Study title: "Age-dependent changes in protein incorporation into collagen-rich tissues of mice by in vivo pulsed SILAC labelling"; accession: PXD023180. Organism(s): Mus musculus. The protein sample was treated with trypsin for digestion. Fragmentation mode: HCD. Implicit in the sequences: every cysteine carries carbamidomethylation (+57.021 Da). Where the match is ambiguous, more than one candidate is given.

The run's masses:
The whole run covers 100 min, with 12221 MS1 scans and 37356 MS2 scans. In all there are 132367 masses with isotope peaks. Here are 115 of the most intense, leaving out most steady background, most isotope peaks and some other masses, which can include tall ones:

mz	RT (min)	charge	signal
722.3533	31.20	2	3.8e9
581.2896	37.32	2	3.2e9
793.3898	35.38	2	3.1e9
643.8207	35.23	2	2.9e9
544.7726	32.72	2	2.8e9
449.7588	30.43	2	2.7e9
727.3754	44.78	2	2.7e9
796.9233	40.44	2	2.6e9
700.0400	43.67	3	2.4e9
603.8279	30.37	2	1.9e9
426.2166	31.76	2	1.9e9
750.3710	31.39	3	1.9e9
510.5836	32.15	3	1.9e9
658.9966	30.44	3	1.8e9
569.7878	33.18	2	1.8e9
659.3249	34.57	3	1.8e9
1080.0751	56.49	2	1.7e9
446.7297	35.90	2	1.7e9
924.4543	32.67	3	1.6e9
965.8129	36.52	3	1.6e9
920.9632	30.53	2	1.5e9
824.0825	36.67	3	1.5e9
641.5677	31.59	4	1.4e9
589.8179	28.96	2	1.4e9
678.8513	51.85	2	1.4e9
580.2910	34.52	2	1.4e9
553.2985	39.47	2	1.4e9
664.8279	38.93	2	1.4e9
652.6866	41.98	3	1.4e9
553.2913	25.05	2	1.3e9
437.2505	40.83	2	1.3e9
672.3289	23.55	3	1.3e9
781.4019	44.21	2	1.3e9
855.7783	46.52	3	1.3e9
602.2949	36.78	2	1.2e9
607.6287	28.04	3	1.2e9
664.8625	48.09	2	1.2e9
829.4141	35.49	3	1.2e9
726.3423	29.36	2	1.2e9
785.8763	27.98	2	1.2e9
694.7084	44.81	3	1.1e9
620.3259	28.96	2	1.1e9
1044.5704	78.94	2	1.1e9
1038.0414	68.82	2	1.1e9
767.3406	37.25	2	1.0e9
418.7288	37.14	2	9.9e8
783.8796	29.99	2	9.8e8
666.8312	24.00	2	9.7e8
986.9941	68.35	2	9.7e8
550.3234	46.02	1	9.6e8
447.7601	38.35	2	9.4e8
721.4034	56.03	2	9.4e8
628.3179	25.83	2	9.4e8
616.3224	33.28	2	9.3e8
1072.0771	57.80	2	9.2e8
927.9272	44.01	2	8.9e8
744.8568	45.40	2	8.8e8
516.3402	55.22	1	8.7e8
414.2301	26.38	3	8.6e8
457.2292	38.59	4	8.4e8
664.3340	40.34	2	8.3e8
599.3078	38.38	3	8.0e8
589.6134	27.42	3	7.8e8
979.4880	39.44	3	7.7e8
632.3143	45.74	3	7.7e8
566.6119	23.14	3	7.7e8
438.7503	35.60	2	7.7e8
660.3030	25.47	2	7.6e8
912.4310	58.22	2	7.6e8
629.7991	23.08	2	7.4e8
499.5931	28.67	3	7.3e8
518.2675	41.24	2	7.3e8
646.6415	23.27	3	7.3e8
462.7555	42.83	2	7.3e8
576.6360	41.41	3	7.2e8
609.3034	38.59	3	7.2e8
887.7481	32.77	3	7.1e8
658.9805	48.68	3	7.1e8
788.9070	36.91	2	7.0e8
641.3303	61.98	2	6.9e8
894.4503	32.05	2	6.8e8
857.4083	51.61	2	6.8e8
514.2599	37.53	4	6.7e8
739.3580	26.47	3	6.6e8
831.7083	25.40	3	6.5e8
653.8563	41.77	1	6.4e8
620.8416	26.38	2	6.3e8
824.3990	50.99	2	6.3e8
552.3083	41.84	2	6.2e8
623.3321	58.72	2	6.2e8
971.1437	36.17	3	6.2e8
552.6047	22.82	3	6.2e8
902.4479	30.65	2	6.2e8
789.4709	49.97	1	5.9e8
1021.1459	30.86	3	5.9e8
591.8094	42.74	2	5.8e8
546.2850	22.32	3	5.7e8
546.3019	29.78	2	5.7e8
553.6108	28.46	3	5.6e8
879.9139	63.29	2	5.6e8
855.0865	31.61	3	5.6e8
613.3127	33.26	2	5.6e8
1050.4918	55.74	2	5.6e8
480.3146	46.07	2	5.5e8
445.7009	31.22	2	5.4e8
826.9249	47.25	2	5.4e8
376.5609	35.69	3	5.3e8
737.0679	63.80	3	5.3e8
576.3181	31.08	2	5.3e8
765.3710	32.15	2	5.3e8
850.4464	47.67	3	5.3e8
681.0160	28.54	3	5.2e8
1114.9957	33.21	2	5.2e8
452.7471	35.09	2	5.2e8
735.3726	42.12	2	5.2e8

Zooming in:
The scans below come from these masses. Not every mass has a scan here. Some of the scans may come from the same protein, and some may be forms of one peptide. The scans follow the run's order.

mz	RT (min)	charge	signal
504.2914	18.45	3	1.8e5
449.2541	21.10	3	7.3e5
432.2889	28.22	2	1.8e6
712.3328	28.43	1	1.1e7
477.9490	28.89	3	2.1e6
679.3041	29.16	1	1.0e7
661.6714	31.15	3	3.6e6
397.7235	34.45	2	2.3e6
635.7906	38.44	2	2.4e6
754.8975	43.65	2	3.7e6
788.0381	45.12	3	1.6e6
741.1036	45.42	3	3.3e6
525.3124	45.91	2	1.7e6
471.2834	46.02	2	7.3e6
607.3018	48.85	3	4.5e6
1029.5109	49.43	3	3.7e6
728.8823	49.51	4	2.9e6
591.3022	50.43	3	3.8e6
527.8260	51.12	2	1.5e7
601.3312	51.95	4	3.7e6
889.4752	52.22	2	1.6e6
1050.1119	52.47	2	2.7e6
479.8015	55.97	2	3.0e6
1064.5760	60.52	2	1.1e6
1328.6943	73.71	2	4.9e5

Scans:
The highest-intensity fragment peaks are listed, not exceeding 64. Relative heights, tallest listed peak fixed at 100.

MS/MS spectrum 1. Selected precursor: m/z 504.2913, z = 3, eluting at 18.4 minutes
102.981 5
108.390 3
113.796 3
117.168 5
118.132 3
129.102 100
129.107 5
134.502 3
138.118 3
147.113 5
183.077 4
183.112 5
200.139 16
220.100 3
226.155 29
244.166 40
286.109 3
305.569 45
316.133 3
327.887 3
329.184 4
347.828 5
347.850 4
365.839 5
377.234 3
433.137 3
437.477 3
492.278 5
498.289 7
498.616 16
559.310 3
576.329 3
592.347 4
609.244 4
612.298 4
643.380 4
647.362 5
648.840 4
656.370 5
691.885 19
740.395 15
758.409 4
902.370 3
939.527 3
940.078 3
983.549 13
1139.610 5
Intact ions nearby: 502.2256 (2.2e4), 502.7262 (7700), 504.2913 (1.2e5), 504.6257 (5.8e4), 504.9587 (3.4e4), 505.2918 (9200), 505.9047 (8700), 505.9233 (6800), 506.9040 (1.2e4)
Peptide call: KAEAKPKDEAAKPK [0.99]
From: Titin (Ttn, A2ASS6)
Labelled peaks: y1-18 = 129.102, y1 = 147.113, b2-17 = 183.112, b2 = 200.139, y2-18 = 226.155, y2 = 244.166, b3 = 329.184, b7^2 = 377.234, y9^2 = 492.278, precursor-18^3 = 498.289, precursor-17^3 = 498.616, internal PKDEAA = 612.298, y6 = 643.380, y12-18^2 = 647.362, y12^2 = 656.370, y13^2 = 691.885, y7-18 = 740.395, y7 = 758.409, y9 = 983.549, b11 = 1139.610

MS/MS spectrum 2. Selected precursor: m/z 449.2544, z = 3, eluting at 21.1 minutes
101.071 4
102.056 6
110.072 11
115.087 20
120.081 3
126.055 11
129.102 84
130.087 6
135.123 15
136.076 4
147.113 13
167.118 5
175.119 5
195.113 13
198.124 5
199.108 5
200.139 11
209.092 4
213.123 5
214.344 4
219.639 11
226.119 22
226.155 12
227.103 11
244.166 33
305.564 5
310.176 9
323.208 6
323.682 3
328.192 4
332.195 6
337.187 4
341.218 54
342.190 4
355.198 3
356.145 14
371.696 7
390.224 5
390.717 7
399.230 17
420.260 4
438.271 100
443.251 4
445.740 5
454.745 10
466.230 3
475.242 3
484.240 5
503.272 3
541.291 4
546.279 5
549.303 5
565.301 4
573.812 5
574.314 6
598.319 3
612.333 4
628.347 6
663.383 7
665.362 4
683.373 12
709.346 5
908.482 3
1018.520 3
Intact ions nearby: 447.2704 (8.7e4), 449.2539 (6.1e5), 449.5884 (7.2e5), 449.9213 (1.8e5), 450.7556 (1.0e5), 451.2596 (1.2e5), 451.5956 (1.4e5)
Peptide call: AKKPEEPQPPPK [0.99]
From: Titin (Ttn, A2ASS6)
Labelled peaks: immonium Q = 101.071, immonium E = 102.056, y1-18 = 129.102, y1-17 = 130.087, y1 = 147.113, internal PP-28 = 167.118, internal PP = 195.113, internal PQ-28 = 198.124, internal PE-28 = 199.108, b2 = 200.139, internal PE-18 = 209.092, y4^2 = 219.639, internal PQ = 226.119, y2-18 = 226.155, internal PE = 227.103, y2 = 244.166, y3-18 = 323.208, y6-17^2 = 323.682, y6^2 = 332.195, internal KPE-18 = 337.187, y3 = 341.218, b6^2 = 342.190, internal KPE = 355.198, internal PEE = 356.145, b7^2 = 390.717, y4-18 = 420.260, y4 = 438.271, precursor-18^3 = 443.251, b8-18^2 = 445.740, b8^2 = 454.745, internal KPEE = 484.240, b9^2 = 503.272, y5-17 = 549.303, y10-17^2 = 565.301, y10^2 = 573.812, y10^2 isotope = 574.314, y6 = 663.383, b6-18 = 665.362, b6 = 683.373, b8 = 908.482, y9 = 1018.520

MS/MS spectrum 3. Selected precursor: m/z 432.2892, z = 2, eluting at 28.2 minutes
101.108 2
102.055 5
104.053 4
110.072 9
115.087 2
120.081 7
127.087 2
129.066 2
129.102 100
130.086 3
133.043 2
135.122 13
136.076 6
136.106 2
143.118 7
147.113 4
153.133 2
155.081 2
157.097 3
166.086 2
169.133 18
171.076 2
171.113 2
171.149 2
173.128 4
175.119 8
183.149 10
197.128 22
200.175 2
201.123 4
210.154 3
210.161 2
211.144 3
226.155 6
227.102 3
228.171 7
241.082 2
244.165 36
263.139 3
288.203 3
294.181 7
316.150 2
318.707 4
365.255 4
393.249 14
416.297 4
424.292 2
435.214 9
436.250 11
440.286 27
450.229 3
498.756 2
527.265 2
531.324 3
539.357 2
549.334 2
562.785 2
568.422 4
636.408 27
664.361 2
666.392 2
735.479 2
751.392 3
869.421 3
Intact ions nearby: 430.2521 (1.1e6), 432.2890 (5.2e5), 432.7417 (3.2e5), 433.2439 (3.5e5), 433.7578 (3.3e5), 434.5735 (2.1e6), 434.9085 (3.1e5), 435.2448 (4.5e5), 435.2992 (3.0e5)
Peptide call: KVPVPVPK [0.99]
From: Titin (Ttn, A2ASS6)
Labelled peaks: a1 = 101.108, y1-18 = 129.102, y1-17 = 130.086, y1 = 147.113, a2 = 200.175, b2-18 = 210.161, b2-17 = 211.144, y2-18 = 226.155, b2 = 228.171, y2 = 244.165, internal PVP = 294.181, y6^2 = 318.707, internal VPVP = 393.249, b4 = 424.292, y4 = 440.286, y5 = 539.357, y6 = 636.408, y7 = 735.479

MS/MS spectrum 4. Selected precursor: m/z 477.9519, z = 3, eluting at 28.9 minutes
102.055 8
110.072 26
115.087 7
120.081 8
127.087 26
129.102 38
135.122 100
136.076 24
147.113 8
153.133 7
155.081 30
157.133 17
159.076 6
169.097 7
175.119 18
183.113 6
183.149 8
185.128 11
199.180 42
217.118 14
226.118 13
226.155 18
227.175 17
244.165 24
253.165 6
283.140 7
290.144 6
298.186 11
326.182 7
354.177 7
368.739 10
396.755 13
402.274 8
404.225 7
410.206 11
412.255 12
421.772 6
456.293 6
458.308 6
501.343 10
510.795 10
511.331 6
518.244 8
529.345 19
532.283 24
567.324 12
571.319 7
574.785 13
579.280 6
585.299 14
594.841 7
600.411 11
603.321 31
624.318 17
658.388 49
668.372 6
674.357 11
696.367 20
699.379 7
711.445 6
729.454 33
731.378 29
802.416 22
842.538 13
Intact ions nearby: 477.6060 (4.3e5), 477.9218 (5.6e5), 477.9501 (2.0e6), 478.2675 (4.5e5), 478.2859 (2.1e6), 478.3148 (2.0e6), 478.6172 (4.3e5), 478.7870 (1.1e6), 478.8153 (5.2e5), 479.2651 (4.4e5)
Peptide call: IRAPEEPKVPAPK [0.90]
From: Titin (Ttn, A2ASS6)
Labelled peaks: immonium E = 102.055, b2-17^2 = 127.087, y1-18 = 129.102, y1 = 147.113, y2-18 = 226.155, y2 = 244.165, b2-17 = 253.165, y7^2 = 368.739, y4 = 412.255, b9^2 = 510.795, b5 = 567.324, b11^2 = 594.841, a6 = 668.372, b6 = 696.367

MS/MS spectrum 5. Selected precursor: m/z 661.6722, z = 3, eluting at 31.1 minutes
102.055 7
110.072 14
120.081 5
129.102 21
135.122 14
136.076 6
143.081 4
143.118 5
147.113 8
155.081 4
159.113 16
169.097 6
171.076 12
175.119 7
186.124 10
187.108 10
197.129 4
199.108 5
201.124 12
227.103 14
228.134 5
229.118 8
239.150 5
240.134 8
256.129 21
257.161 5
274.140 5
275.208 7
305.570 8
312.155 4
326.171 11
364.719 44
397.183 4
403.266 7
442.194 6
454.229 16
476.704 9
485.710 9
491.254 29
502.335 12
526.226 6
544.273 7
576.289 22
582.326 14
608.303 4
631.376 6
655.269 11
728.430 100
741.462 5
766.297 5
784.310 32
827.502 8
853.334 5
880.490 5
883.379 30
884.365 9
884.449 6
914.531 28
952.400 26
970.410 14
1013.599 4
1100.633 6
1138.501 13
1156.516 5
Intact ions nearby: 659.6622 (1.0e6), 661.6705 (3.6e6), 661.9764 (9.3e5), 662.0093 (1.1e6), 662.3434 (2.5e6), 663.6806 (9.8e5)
Peptide call: ASHTEEEVSVSVPEVQKK [0.99]
From: Titin (Ttn, A2ASS6)
Labelled peaks: immonium E = 102.055, immonium H = 110.072, y1-18 = 129.102, y1 = 147.113, internal VS-28 = 159.113, internal VS-18 = 169.097, internal VS = 187.108, internal VP = 197.129, internal PE-28 = 199.108, internal EV-28 = 201.124, internal PE = 227.103, internal VQ = 228.134, internal EV = 229.118, internal SVS-18 = 256.129, internal QK = 257.161, internal SVS = 274.140, y2 = 275.208, internal VPE = 326.171, y6^2 = 364.719, b4 = 397.183, y3 = 403.266, b8^2 = 442.194, internal PEVQ = 454.229, b9-18^2 = 476.704, b9^2 = 485.710, y4 = 502.335, b5 = 526.226, internal PEVQK = 582.326, y5 = 631.376, b6 = 655.269, y6 = 728.430, b7-18 = 766.297, b7 = 784.310, y7 = 827.502, b8 = 883.379, y8 = 914.531, b9-18 = 952.400, b9 = 970.410, y9 = 1013.599, y10 = 1100.633, b11-18 = 1138.501, b11 = 1156.516

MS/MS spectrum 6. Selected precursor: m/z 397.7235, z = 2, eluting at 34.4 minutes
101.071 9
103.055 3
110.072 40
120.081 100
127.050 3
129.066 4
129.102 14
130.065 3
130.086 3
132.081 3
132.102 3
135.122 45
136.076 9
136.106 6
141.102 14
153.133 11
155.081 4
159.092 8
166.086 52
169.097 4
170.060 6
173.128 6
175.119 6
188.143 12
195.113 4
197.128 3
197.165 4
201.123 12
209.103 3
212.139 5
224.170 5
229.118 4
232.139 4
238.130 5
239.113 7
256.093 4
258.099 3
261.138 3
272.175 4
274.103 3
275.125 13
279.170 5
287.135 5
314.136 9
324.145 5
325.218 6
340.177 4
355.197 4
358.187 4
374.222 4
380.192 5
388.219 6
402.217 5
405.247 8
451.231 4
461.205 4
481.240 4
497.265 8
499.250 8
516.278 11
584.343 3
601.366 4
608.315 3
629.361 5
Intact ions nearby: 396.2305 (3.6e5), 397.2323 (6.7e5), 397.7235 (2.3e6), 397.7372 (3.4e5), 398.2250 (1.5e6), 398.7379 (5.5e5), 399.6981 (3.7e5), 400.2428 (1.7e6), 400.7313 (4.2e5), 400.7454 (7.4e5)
Peptide call: KTSAQLF [0.80]
From: Titin (Ttn, A2ASS6), if the peptide is right
Labelled peaks: immonium Q = 101.071, immonium F = 120.081, y1 = 166.086, b2-18 = 212.139, y2 = 279.170, internal SAQ = 287.135, b4 = 388.219, b5-17 = 499.250, b5 = 516.278, a6 = 601.366, b6 = 629.361

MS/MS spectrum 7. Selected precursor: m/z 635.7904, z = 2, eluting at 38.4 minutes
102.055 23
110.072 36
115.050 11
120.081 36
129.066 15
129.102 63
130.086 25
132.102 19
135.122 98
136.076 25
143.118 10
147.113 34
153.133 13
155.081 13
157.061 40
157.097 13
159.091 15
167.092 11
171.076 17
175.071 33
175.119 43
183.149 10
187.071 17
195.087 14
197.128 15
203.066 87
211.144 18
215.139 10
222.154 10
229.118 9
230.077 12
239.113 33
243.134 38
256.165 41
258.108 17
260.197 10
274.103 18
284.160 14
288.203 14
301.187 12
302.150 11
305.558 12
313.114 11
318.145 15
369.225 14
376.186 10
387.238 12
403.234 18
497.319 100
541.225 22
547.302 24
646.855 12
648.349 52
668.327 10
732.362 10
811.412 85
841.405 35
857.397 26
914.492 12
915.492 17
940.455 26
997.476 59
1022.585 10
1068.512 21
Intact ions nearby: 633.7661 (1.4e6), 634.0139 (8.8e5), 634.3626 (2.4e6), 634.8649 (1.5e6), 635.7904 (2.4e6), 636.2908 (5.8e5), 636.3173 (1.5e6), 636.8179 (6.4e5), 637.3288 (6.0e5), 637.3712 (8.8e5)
Peptide call: SDAGEYTCVLR [0.99]
From: Titin (Ttn, A2ASS6)
Labelled peaks: immonium E = 102.055, immonium Y = 136.076, a2 = 175.071, y1 = 175.119, b2 = 203.066, internal AGE = 258.108, b3 = 274.103, y2 = 288.203, b4-18 = 313.114, y4 = 547.302, y5 = 648.349, y6 = 811.412, y7 = 940.455, y8 = 997.476, y9 = 1068.512

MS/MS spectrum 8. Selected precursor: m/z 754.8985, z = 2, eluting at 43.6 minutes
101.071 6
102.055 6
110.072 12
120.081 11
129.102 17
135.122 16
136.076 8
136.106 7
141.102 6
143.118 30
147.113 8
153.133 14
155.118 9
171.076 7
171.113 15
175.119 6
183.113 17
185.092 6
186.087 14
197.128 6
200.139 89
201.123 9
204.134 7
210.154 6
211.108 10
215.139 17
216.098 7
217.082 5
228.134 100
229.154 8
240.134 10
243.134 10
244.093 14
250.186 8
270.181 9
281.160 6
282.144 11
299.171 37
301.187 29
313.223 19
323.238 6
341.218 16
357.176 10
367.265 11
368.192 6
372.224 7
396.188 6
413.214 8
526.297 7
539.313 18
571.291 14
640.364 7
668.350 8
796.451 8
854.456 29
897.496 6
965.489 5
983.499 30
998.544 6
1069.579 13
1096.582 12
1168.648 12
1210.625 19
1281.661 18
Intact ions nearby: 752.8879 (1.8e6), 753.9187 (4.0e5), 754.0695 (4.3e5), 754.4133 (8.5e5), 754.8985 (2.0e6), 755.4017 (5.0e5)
Peptide call: NLANLEVSEGDTIK[Label:13C(6)] [0.99]
From: Titin (Ttn, A2ASS6)
Labelled peaks: immonium E = 102.055, y1-18 = 135.122, y1-17 = 136.106, y1 = 153.133, internal AN = 186.087, internal TI-18 = 197.128, a2 = 200.139, b2-17 = 211.108, internal TI = 215.139, internal SE = 217.082, b2 = 228.134, internal LE = 243.134, b3-18 = 281.160, b3-17 = 282.144, b3 = 299.171, internal NLE = 357.176, y3 = 367.265, b4-17 = 396.188, b4 = 413.214, b5 = 526.297, y5 = 539.313, y6 = 668.350, y8 = 854.456, y9-18 = 965.489, y9 = 983.499, y10 = 1096.582, y11 = 1210.625, y12 = 1281.661

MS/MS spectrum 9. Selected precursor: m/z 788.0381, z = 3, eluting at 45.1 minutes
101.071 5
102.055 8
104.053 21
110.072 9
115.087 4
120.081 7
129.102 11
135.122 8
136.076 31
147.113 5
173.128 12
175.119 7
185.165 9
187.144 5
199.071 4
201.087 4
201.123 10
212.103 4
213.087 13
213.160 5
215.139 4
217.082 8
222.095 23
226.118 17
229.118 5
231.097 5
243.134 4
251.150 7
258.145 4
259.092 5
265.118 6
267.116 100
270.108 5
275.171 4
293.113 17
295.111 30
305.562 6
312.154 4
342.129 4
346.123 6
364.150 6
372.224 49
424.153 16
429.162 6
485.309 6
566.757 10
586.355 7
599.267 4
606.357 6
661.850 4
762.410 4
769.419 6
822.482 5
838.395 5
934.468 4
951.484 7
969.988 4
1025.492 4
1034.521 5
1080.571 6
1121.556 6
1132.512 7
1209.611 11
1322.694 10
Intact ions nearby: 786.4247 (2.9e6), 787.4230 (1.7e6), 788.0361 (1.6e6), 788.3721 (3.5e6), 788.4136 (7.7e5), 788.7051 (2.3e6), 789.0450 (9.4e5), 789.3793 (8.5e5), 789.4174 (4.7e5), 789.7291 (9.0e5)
Peptide call: MYEASEETVIEEEHVTLPQK [0.99]
From: Titin (Ttn, A2ASS6)
Labelled peaks: immonium Q = 101.071, immonium E = 102.055, immonium M = 104.053, immonium H = 110.072, y1-18 = 129.102, immonium Y = 136.076, y1 = 147.113, internal TV-28 = 173.128, internal VI-28 = 185.165, internal TL-28 = 187.144, internal SE-18 = 199.071, internal EA = 201.087, internal TV = 201.123, internal ET-18 = 213.087, internal VI = 213.160, internal TL = 215.139, internal SE = 217.082, internal PQ = 226.118, internal ET = 231.097, internal IE = 243.134, y2-17 = 258.145, internal EE = 259.092, internal YE-28 = 265.118, a2 = 267.116, y2 = 275.171, internal YE = 293.113, b2 = 295.111, internal SEE = 346.123, internal YEA = 364.150, y3 = 372.224, b3 = 424.153, y4 = 485.309, y5 = 586.355, y11^2 = 661.850, y7 = 822.482, y16^2 = 934.468, y17^2 = 969.988, y18-18^2 = 1025.492, y9 = 1080.571, y10 = 1209.611, y11 = 1322.694

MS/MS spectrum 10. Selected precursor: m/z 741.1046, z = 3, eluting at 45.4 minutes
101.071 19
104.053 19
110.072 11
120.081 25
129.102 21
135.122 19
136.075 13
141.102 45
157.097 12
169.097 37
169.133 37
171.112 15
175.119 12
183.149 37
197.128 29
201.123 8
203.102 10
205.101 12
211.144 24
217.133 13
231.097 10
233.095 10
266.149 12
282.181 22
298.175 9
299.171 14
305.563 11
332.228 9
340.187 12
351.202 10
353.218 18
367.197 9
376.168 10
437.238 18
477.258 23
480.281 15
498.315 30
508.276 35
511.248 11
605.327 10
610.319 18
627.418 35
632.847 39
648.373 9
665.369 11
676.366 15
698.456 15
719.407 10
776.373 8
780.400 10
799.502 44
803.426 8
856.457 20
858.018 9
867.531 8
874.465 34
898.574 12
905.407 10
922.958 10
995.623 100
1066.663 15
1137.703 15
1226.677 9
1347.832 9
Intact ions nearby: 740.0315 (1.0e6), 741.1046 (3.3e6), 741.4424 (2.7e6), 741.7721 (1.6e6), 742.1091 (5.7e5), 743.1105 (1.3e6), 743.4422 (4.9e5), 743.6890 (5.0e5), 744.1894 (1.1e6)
Peptide call: APPIEPAPTPIAAPVTAPVVGKK [0.99]
From: Titin (Ttn, A2ASS6)
Labelled peaks: y1-18 = 129.102, a2 = 141.102, internal VG = 157.097, b2 = 169.097, internal PV-28 = 169.133, internal PI-28 = 183.149, internal PV = 197.128, internal VT = 201.123, internal PI = 211.144, b3 = 266.149, internal PIA = 282.181, internal PVT = 298.175, y3 = 332.228, internal PIE = 340.187, internal PIAA = 353.218, internal PAPT = 367.197, internal PPIE = 437.238, a5 = 480.281, y10^2 = 498.315, b5 = 508.276, b6 = 605.327, y6 = 627.418, a7 = 648.373, b7 = 676.366, y7 = 698.456, y8 = 799.502, b9-18 = 856.457, b9 = 874.465, y9 = 898.574, y10 = 995.623, y11 = 1066.663, y12 = 1137.703, b13 = 1226.677, y14 = 1347.832

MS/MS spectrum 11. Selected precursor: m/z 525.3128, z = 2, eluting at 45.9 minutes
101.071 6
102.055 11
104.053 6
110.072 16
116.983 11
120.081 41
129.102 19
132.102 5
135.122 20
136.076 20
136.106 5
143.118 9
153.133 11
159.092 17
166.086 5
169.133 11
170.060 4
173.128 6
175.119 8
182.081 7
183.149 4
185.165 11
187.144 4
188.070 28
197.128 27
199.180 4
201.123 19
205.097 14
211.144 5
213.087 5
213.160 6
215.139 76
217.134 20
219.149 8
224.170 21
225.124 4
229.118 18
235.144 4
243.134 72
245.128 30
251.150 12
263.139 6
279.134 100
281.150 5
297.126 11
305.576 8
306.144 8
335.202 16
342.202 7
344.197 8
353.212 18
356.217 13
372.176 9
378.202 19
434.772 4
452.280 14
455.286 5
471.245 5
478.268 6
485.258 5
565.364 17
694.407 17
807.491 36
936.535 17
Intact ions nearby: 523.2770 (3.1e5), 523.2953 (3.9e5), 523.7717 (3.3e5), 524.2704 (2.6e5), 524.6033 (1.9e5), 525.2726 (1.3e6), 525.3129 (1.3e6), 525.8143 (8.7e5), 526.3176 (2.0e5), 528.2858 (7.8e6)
Peptide call: IELELVEAK[Label:13C(6)] [0.99]
From: Titin (Ttn, A2ASS6)
Labelled peaks: immonium E = 102.055, y1-18 = 135.122, y1-17 = 136.106, y1 = 153.133, a2 = 215.139, y2 = 224.170, b2-18 = 225.124, b2 = 243.134, y3-18 = 335.202, internal ELV = 342.202, y3 = 353.212, b3 = 356.217, internal ELE = 372.176, y4 = 452.280, internal LELV = 455.286, internal ELVE = 471.245, b4 = 485.258, y5 = 565.364, y6 = 694.407, y7 = 807.491, y8 = 936.535

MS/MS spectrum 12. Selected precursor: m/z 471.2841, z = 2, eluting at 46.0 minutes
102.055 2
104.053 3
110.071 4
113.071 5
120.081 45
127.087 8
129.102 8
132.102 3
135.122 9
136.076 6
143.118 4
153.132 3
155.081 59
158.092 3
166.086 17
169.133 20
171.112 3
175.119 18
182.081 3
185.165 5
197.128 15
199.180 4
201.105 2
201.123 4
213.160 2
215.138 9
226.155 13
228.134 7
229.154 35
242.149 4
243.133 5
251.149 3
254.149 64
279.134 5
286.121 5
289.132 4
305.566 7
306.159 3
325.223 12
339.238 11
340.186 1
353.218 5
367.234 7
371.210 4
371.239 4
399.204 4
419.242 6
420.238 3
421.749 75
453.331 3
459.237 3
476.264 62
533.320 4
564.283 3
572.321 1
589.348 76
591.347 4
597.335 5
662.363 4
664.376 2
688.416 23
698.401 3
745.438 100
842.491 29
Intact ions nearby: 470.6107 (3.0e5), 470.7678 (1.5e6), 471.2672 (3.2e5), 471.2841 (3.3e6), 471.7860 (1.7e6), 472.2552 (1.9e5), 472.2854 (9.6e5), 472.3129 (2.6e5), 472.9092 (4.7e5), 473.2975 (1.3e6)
Peptide call: VPGVIGLMR [0.99]
From: Titin (Ttn, A2ASS6)
Labelled peaks: immonium M = 104.053, internal PG-28 = 127.087, internal IG-28 = 143.118, internal PG = 155.081, y1-17 = 158.092, a2 = 169.133, internal IG = 171.112, y1 = 175.119, internal VI-28 = 185.165, b2 = 197.128, internal VI = 213.160, a3 = 226.155, b3 = 254.149, y2-17 = 289.132, y2 = 306.159, a4 = 325.223, b4 = 353.218, internal PGVI = 367.234, y3 = 419.242, y8^2 = 421.749, y4-17 = 459.237, y4 = 476.264, y5-17 = 572.321, y5 = 589.348, y6 = 688.416, y7 = 745.438, y8 = 842.491

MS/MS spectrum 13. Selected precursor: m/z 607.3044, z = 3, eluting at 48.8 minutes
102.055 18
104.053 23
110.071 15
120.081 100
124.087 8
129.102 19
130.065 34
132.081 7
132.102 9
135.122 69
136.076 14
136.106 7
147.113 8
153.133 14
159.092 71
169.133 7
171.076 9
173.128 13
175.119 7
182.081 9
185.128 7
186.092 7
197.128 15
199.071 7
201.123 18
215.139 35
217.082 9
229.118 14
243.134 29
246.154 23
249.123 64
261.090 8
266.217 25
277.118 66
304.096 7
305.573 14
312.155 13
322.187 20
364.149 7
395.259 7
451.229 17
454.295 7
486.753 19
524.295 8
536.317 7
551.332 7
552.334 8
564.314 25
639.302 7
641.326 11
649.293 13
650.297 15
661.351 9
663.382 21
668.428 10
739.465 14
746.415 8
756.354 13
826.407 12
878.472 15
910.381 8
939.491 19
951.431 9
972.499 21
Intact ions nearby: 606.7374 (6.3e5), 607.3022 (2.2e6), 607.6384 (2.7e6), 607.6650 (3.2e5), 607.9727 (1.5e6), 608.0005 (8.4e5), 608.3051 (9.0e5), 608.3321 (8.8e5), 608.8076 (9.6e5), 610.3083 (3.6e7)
Peptide call: FEIELSEPDVHGQWK[Label:13C(6)] [0.80]
From: Titin (Ttn, A2ASS6), if the peptide is right
Labelled peaks: immonium E = 102.055, immonium H = 110.071, immonium F = 120.081, y1-18 = 135.122, y1-17 = 136.106, y1 = 153.133, immonium W = 159.092, a2 = 249.123, b2 = 277.118, internal PDV = 312.155, y2-17 = 322.187, y8^2 = 486.753, y4 = 524.295, y5 = 661.351, y8 = 972.499

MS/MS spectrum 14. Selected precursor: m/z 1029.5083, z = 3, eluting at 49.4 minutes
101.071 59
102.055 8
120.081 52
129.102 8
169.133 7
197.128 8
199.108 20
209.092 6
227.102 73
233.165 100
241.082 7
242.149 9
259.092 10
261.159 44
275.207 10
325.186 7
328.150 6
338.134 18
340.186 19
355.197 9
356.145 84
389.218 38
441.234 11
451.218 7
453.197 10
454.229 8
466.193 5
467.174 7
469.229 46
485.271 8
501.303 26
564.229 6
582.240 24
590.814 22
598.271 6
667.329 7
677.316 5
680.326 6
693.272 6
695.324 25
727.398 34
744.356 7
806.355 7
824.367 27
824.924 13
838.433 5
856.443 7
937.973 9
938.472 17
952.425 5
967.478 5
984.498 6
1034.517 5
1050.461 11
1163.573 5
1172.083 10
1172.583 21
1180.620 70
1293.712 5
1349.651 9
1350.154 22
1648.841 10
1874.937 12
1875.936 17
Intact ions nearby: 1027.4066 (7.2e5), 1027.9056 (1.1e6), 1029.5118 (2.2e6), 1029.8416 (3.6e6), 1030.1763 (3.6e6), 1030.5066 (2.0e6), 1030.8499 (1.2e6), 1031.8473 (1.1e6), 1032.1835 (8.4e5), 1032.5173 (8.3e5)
Peptide call: FIQPEEPELEPEPEEIPVQEPEPEKK [0.90]
From: Titin (Ttn, A2ASS6)
Labelled peaks: immonium Q = 101.071, immonium E = 102.055, immonium F = 120.081, y1-18 = 129.102, internal PV-28 = 169.133, internal PV = 197.128, internal PE-28 = 199.108, internal PE-18 = 209.092, internal PE = 227.102, a2 = 233.165, internal EE-18 = 241.082, y4-18^2 = 242.149, internal EE = 259.092, b2 = 261.159, y2 = 275.207, internal PVQ = 325.186, internal PEE-18 = 338.134, internal PEL = 340.186, y6-18^2 = 355.197, internal PEE = 356.145, b3 = 389.218, internal PEEP = 453.197, internal PVQE = 454.229, internal EPEL = 469.229, y4 = 501.303, internal PEEPE = 582.240, y10^2 = 590.814, internal PVQEPE = 680.326, internal PEEPEL = 695.324, y6 = 727.398, b6 = 744.356, y14^2 = 824.924, y7-18 = 838.433, y7 = 856.443, y16^2 = 937.973, y16^2 isotope = 938.472, y8-17 = 967.478, y8 = 984.498, y20^2 = 1172.083, y20^2 isotope = 1172.583, y10 = 1180.620, y11 = 1293.712, y23^2 = 1349.651, y23^2 isotope = 1350.154, y14 = 1648.841, y16 = 1874.937, y16 isotope = 1875.936

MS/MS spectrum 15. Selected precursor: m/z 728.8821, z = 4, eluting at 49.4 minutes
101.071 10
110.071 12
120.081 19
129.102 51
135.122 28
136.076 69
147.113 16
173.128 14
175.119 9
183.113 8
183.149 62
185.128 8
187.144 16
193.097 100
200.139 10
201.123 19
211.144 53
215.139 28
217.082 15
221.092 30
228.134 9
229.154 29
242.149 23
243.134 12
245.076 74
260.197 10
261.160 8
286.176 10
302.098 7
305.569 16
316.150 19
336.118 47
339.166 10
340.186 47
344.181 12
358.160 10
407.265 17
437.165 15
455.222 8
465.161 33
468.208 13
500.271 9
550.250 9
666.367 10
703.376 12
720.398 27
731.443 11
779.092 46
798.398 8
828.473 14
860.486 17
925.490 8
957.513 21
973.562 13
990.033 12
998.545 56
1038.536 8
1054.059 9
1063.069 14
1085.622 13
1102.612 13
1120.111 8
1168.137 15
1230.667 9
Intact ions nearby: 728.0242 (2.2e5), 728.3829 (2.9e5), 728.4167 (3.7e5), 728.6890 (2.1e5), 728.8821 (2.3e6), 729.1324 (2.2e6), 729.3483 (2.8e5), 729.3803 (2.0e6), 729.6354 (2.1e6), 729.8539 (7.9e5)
Peptide call: GYDEIPLEPNDKTEILKEGNHLFLK [0.99]
From: Titin (Ttn, A2ASS6)
Labelled peaks: immonium H = 110.071, immonium F = 120.081, y1-18 = 129.102, immonium Y = 136.076, y1 = 147.113, internal IP-28 = 183.149, a2 = 193.097, internal IP = 211.144, internal EI-28 = 215.139, internal DE-28 = 217.082, b2 = 221.092, internal EI = 243.134, internal DE = 245.076, y2 = 260.197, internal LF = 261.160, b3 = 336.118, internal EIP = 340.186, internal TEI = 344.181, internal DEI = 358.160, y3 = 407.265, a4 = 437.165, internal PNDK = 455.222, b4 = 465.161, y20^3 = 779.092, b21^3 = 798.398, y7 = 828.473, y8 = 957.513, y17-17^2 = 990.033, y17^2 = 998.545, y18-18^2 = 1054.059, y18^2 = 1063.069, y20^2 = 1168.137

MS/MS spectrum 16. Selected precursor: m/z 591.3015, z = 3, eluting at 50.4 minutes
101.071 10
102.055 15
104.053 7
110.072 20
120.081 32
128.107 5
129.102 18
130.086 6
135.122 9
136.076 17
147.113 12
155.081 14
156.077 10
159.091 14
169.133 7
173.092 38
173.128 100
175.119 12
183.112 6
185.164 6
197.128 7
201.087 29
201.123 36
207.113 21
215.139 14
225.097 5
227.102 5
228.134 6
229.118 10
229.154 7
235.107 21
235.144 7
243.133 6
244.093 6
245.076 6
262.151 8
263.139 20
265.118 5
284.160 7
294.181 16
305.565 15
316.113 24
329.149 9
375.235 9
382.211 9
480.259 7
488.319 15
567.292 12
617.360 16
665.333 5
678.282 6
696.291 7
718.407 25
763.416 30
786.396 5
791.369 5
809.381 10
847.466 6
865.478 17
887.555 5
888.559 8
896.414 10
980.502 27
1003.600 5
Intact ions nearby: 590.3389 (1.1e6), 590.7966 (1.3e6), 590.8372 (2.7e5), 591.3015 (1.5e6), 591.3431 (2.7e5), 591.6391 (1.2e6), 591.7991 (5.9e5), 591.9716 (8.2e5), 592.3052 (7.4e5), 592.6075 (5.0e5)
Peptide call: TVELSHDNIPVSWFK [0.90]
From: Titin (Ttn, A2ASS6)
Labelled peaks: immonium E = 102.055, immonium H = 110.072, immonium F = 120.081, y1-18 = 129.102, y1-17 = 130.086, y1 = 147.113, immonium W = 159.091, a2 = 173.128, b2-18 = 183.112, b2 = 201.123, internal PVS = 284.160, y2 = 294.181, y6^2 = 382.211, y3 = 480.259, y4 = 567.292, y11^2 = 665.333, y6 = 763.416, y13^2 = 786.396, b8 = 896.414

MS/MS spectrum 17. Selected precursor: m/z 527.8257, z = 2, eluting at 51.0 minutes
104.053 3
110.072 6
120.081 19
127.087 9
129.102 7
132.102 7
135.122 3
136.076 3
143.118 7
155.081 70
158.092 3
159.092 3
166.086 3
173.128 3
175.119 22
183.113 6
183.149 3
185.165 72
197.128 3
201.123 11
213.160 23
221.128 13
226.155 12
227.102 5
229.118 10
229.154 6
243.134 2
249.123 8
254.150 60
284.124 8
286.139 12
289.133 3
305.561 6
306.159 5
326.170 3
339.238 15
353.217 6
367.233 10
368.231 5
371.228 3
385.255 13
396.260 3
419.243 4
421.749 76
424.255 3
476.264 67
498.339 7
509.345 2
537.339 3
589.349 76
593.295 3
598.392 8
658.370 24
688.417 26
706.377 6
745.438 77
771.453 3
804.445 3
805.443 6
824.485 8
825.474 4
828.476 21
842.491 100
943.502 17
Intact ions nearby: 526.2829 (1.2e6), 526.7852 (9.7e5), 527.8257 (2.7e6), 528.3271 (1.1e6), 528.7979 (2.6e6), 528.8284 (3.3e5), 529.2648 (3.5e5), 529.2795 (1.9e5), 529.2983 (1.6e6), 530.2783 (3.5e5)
Against scan 12, the neutral mass is about 113.08 Da heavier. The peaks in common include that scan's y2, y3, y4, y5, y6, y7, y8 and y8^2. Moved by the same mass: scan 12's b3 to 367.233 (b4 here).
Peptide call: IVPGVIGLMR [0.99]
From: Titin (Ttn, A2ASS6)
Labelled peaks: immonium M = 104.053, internal PG-28 = 127.087, internal PG = 155.081, y1-17 = 158.092, y1 = 175.119, a2 = 185.165, internal VP = 197.128, b2 = 213.160, internal VPG = 254.150, y2-17 = 289.133, y2 = 306.159, a4 = 339.238, internal VPGV = 353.217, b4 = 367.233, y3 = 419.243, y8^2 = 421.749, internal PGVIG = 424.255, y4 = 476.264, internal PGVIGL = 537.339, y5 = 589.349, y6 = 688.417, y7 = 745.438, y8 = 842.491
Probable second peptide in the scan: LDGLCIPLR/2 at m/z 528.80, with b2 = 229.118, b3 = 286.139, y3 = 385.255, y4 = 498.339, y5 = 658.370, y6 = 771.453, y7 = 828.476, y8 = 943.502

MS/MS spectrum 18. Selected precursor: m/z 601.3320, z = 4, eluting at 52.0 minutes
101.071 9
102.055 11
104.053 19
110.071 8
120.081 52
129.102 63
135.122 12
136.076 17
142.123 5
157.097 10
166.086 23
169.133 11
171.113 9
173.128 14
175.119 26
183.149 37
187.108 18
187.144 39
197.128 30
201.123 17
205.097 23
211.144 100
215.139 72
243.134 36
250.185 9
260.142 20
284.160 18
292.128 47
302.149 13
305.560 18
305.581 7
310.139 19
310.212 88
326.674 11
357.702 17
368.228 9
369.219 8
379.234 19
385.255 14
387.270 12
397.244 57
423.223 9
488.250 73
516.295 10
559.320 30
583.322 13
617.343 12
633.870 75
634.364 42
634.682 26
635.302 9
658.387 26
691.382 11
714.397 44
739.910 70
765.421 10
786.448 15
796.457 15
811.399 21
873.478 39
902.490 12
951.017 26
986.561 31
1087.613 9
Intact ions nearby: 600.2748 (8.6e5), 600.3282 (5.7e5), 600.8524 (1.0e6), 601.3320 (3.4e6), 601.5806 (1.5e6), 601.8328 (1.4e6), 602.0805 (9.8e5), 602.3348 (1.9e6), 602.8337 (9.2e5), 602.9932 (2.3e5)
Peptide call: LEMKPPDIPDSRVPIPTMPIR [0.90]
From: Titin (Ttn, A2ASS6)
Labelled peaks: immonium E = 102.055, immonium M = 104.053, y1 = 175.119, a2 = 215.139, b2 = 243.134, internal PPD = 310.139, internal VPI = 310.212, y6^2 = 357.702, y3-17 = 368.228, y3 = 385.255, internal PPDI = 423.223, y4 = 516.295, y5 = 617.343, y11^2 = 633.870, internal PPDIPD = 635.302, y12^2 = 691.382, y6 = 714.397, y13^2 = 739.910, y14^2 = 796.457, b7 = 811.399, y16^2 = 902.490, y17^2 = 951.017
Probable second peptide in the scan: ITLSQVGDVLR/2 at m/z 600.85, with y3 = 387.270, y5 = 559.320, y6 = 658.387, y7 = 786.448, y8 = 873.478, y9 = 986.561, y10 = 1087.613

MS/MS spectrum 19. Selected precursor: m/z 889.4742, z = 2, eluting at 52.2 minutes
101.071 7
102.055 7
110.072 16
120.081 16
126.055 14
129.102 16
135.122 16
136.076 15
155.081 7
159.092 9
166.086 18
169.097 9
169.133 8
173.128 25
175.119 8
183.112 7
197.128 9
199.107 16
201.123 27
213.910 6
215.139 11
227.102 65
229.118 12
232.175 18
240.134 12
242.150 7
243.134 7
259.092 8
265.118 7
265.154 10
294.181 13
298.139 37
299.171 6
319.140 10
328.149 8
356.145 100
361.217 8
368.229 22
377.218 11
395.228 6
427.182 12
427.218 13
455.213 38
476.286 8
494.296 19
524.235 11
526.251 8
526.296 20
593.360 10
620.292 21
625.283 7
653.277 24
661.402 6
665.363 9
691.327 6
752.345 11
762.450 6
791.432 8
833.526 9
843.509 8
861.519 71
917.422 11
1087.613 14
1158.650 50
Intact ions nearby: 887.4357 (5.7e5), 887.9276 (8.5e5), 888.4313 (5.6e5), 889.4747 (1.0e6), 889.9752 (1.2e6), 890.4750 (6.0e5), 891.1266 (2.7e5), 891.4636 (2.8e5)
Peptide call: KPAAPPVTVPEAPEEVF [0.99]
From: Titin (Ttn, A2ASS6)
Labelled peaks: immonium E = 102.055, immonium F = 120.081, y1 = 166.086, internal PAA = 240.134, y2 = 265.154, internal PPV = 294.181, internal PEA = 298.139, internal PEE = 356.145, b4 = 368.229, internal PPVT = 395.228, internal EAPE = 427.182, internal TVPE = 427.218, internal PEEV = 455.213, internal PPVTV = 494.296, internal PEAPE = 524.235, y5 = 620.292, internal PEAPEE = 653.277, b7 = 661.402, y6 = 691.327, b8 = 762.450, a9 = 833.526, b9-18 = 843.509, b9 = 861.519, y8 = 917.422, b11 = 1087.613, b12 = 1158.650

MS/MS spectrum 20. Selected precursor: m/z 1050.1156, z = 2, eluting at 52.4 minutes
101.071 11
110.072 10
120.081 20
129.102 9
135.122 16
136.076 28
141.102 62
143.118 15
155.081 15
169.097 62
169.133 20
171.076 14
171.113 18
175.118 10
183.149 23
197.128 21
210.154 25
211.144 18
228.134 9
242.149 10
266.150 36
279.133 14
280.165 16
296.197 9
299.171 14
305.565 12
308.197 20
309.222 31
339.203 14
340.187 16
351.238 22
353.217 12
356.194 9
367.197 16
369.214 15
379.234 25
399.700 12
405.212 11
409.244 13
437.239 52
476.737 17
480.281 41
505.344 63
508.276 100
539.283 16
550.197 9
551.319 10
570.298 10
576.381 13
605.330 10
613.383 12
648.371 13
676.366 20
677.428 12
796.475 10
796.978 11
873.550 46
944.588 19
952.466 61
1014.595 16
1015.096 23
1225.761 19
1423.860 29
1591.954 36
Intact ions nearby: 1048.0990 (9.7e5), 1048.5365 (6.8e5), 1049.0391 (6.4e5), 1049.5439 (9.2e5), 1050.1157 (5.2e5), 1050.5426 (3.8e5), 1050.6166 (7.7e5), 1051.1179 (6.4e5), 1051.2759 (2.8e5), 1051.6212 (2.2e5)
Relative to scan 10, this peptide measures about 122.08 Da lighter. The peaks in common include that scan's b2, b3, b5, b6 and b7. Moved by the same mass: that scan's y3 to 210.154 (y2 here), y6 to 505.344 (y5 here), y7 to 576.381 (y6 here), y8 to 677.428 (y7 here), y10 to 873.550 (y9 here).
Peptide call: APPIEPAPTPIAAPVTAPVVGK[Label:13C(6)] [0.99]
From: Titin (Ttn, A2ASS6)
Labelled peaks: y1-18 = 135.122, a2 = 141.102, b2 = 169.097, internal PV-28 = 169.133, internal PI-28 = 183.149, internal PV = 197.128, y2 = 210.154, internal PI = 211.144, b3 = 266.150, internal PVV = 296.197, internal PPI = 308.197, y3 = 309.222, internal AAPV = 339.203, internal PIE = 340.187, a4 = 351.238, internal PIAA = 353.217, internal PAPT = 367.197, internal APVT = 369.214, b4 = 379.234, internal PTPI = 409.244, internal PPIE = 437.239, a5 = 480.281, y5 = 505.344, b5 = 508.276, internal PTPIAA = 551.319, y6 = 576.381, b6 = 605.330, y13^2 = 613.383, a7 = 648.371, b7 = 676.366, y7 = 677.428, y17^2 = 796.475, y17^2 isotope = 796.978, y9 = 873.550, y10 = 944.588, y21^2 = 1014.595, y21^2 isotope = 1015.096, y13 = 1225.761, y15 = 1423.860, y17 = 1591.954

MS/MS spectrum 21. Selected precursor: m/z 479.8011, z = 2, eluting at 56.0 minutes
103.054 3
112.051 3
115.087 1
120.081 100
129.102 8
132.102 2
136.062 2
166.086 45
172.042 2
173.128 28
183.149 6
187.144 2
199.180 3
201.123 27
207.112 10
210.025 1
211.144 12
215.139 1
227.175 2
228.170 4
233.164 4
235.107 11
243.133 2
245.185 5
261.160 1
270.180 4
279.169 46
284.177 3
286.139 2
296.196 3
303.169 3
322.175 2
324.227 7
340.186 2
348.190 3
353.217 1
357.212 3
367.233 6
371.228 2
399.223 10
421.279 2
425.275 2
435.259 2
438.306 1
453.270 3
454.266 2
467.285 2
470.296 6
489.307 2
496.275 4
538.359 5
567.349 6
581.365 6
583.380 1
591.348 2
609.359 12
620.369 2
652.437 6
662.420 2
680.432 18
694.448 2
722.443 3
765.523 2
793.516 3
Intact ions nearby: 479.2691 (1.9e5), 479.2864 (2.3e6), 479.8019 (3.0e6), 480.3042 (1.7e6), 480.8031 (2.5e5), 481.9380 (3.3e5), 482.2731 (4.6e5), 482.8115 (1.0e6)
Peptide call: VKELPLIF [0.99]
From: Titin (Ttn, A2ASS6)
Labelled peaks: immonium F = 120.081, y1 = 166.086, internal LI-28 = 199.180, b2-17 = 211.144, internal EL-28 = 215.139, internal LI = 227.175, b2 = 228.170, internal EL = 243.133, y2-18 = 261.160, y2 = 279.169, b5^2 = 284.177, internal LPL = 324.227, b3-17 = 340.186, internal KEL-18 = 353.217, b3 = 357.212, internal KEL = 371.228, b4-17 = 453.270, b4 = 470.296, y4 = 489.307, b5 = 567.349, a6 = 652.437, b6-18 = 662.420, b6 = 680.432, a7 = 765.523, b7 = 793.516

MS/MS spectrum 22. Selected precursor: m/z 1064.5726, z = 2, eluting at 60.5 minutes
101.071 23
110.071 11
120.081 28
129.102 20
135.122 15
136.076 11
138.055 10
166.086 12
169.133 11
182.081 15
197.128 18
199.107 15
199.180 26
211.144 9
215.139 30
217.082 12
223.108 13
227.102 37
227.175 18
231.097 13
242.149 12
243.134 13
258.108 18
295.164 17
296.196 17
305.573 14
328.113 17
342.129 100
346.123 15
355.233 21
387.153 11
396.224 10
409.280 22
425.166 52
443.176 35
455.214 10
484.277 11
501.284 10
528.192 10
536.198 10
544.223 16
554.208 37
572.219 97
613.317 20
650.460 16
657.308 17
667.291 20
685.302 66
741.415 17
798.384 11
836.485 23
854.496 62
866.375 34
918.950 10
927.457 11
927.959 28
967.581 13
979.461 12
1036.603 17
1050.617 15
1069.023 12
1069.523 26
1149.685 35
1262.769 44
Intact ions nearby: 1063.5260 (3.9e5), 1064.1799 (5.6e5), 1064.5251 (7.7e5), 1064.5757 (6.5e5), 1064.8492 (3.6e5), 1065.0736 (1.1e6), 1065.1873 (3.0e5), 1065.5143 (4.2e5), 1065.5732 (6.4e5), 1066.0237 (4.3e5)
Peptide call: IIQEEKLPVVLPEDTEIY [0.99]
From: Titin (Ttn, A2ASS6)
Labelled peaks: immonium Q = 101.071, immonium Y = 136.076, y1 = 182.081, a2 = 199.180, b2 = 227.175, y2 = 295.164, internal PVV = 296.196, internal EDT-18 = 328.113, internal PED = 342.129, internal EDT = 346.123, b3 = 355.233, internal QEE = 387.153, internal LPVV = 409.280, internal PEDT = 443.176, internal LPED = 455.214, b4 = 484.277, internal PEDTE = 572.219, b5 = 613.317, internal PEDTEI = 685.302, b6 = 741.415, b7-18 = 836.485, b7 = 854.496, y7 = 866.375, y8 = 979.461, b9 = 1050.617, b10 = 1149.685, b11 = 1262.769

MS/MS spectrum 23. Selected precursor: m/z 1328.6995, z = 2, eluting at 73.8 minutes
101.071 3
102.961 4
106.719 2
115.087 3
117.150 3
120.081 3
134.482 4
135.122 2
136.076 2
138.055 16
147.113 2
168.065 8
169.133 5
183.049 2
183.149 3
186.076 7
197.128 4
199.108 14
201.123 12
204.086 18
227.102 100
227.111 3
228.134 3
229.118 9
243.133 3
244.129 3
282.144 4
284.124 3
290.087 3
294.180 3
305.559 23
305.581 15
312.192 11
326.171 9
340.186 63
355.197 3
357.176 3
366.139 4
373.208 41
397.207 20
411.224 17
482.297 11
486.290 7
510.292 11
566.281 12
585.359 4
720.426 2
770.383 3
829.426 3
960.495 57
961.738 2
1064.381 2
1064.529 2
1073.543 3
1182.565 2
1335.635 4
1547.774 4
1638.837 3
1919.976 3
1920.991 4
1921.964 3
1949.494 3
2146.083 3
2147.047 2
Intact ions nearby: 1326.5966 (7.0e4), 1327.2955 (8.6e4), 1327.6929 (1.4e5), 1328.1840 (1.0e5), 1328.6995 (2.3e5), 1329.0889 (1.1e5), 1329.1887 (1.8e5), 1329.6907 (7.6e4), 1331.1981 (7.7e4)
Peptide call: AVPEIPEPPSPEDLEIIEDVLPEK selected as M+1 [0.90]
From: Titin (Ttn, A2ASS6)
Labelled peaks: y1 = 147.113, internal PPS = 282.144, internal VPE = 326.171, internal PEI = 340.186, y3-18 = 355.197, y3 = 373.208, b4 = 397.207, a5 = 482.297, y4 = 486.290, b5 = 510.292, internal PEIPE = 566.281, y5 = 585.359, y7 = 829.426, y17^2 = 960.495, y19-18^2 = 1064.529, y19^2 = 1073.543, y14 = 1638.837, y17 = 1919.976, y17 isotope = 1920.991, y19 = 2146.083

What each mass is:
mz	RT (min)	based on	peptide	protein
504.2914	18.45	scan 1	KAEAKPKDEAAKPK	Ttn
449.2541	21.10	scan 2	AKKPEEPQPPPK	Ttn
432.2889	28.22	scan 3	KVPVPVPK	Ttn
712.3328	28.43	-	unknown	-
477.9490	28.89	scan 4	IRAPEEPKVPAPK	Ttn
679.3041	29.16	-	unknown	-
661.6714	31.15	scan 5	ASHTEEEVSVSVPEVQKK	Ttn
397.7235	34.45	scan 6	KTSAQLF (uncertain)	Ttn, if the peptide is right
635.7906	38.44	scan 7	SDAGEYTCVLR	Ttn
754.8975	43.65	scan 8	NLANLEVSEGDTIK[Label:13C(6)]	Ttn
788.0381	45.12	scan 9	MYEASEETVIEEEHVTLPQK	Ttn
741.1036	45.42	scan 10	APPIEPAPTPIAAPVTAPVVGKK	Ttn
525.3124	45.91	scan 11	IELELVEAK[Label:13C(6)]	Ttn
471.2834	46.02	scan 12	VPGVIGLMR	Ttn
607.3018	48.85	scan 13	FEIELSEPDVHGQWK[Label:13C(6)] (uncertain)	Ttn, if the peptide is right
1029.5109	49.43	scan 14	FIQPEEPELEPEPEEIPVQEPEPEKK	Ttn
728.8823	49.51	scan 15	GYDEIPLEPNDKTEILKEGNHLFLK	Ttn
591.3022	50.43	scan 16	TVELSHDNIPVSWFK	Ttn
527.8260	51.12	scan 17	IVPGVIGLMR	Ttn
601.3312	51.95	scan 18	LEMKPPDIPDSRVPIPTMPIR	Ttn
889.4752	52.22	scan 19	KPAAPPVTVPEAPEEVF	Ttn
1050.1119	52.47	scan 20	APPIEPAPTPIAAPVTAPVVGK[Label:13C(6)]	Ttn
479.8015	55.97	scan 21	VKELPLIF	Ttn
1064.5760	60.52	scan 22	IIQEEKLPVVLPEDTEIY	Ttn
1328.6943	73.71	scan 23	AVPEIPEPPSPEDLEIIEDVLPEK selected as M+1	Ttn

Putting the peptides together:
- Scans 1, 2, 3, 4, 5, 7, 8, 9, 10, 11, 12, 14, 15, 16, 17, 18, 19, 20, 21, 22 and 23: 21 peptides of Titin (Ttn, A2ASS6). These scans cover residues 9818-9838, 10136-10153, 11098-11105, 11299-11307, 11417-11429, 11465-11502, 11554-11577, 11723-11739, 12636-12661, 12763-12774, 12824-12859, 12972-12982, 13047-13056, 13130-13154, 13624-13631, 13738-13752 and 14257-14270 of its 35213 residues. Scans 6 and 13 may belong here too.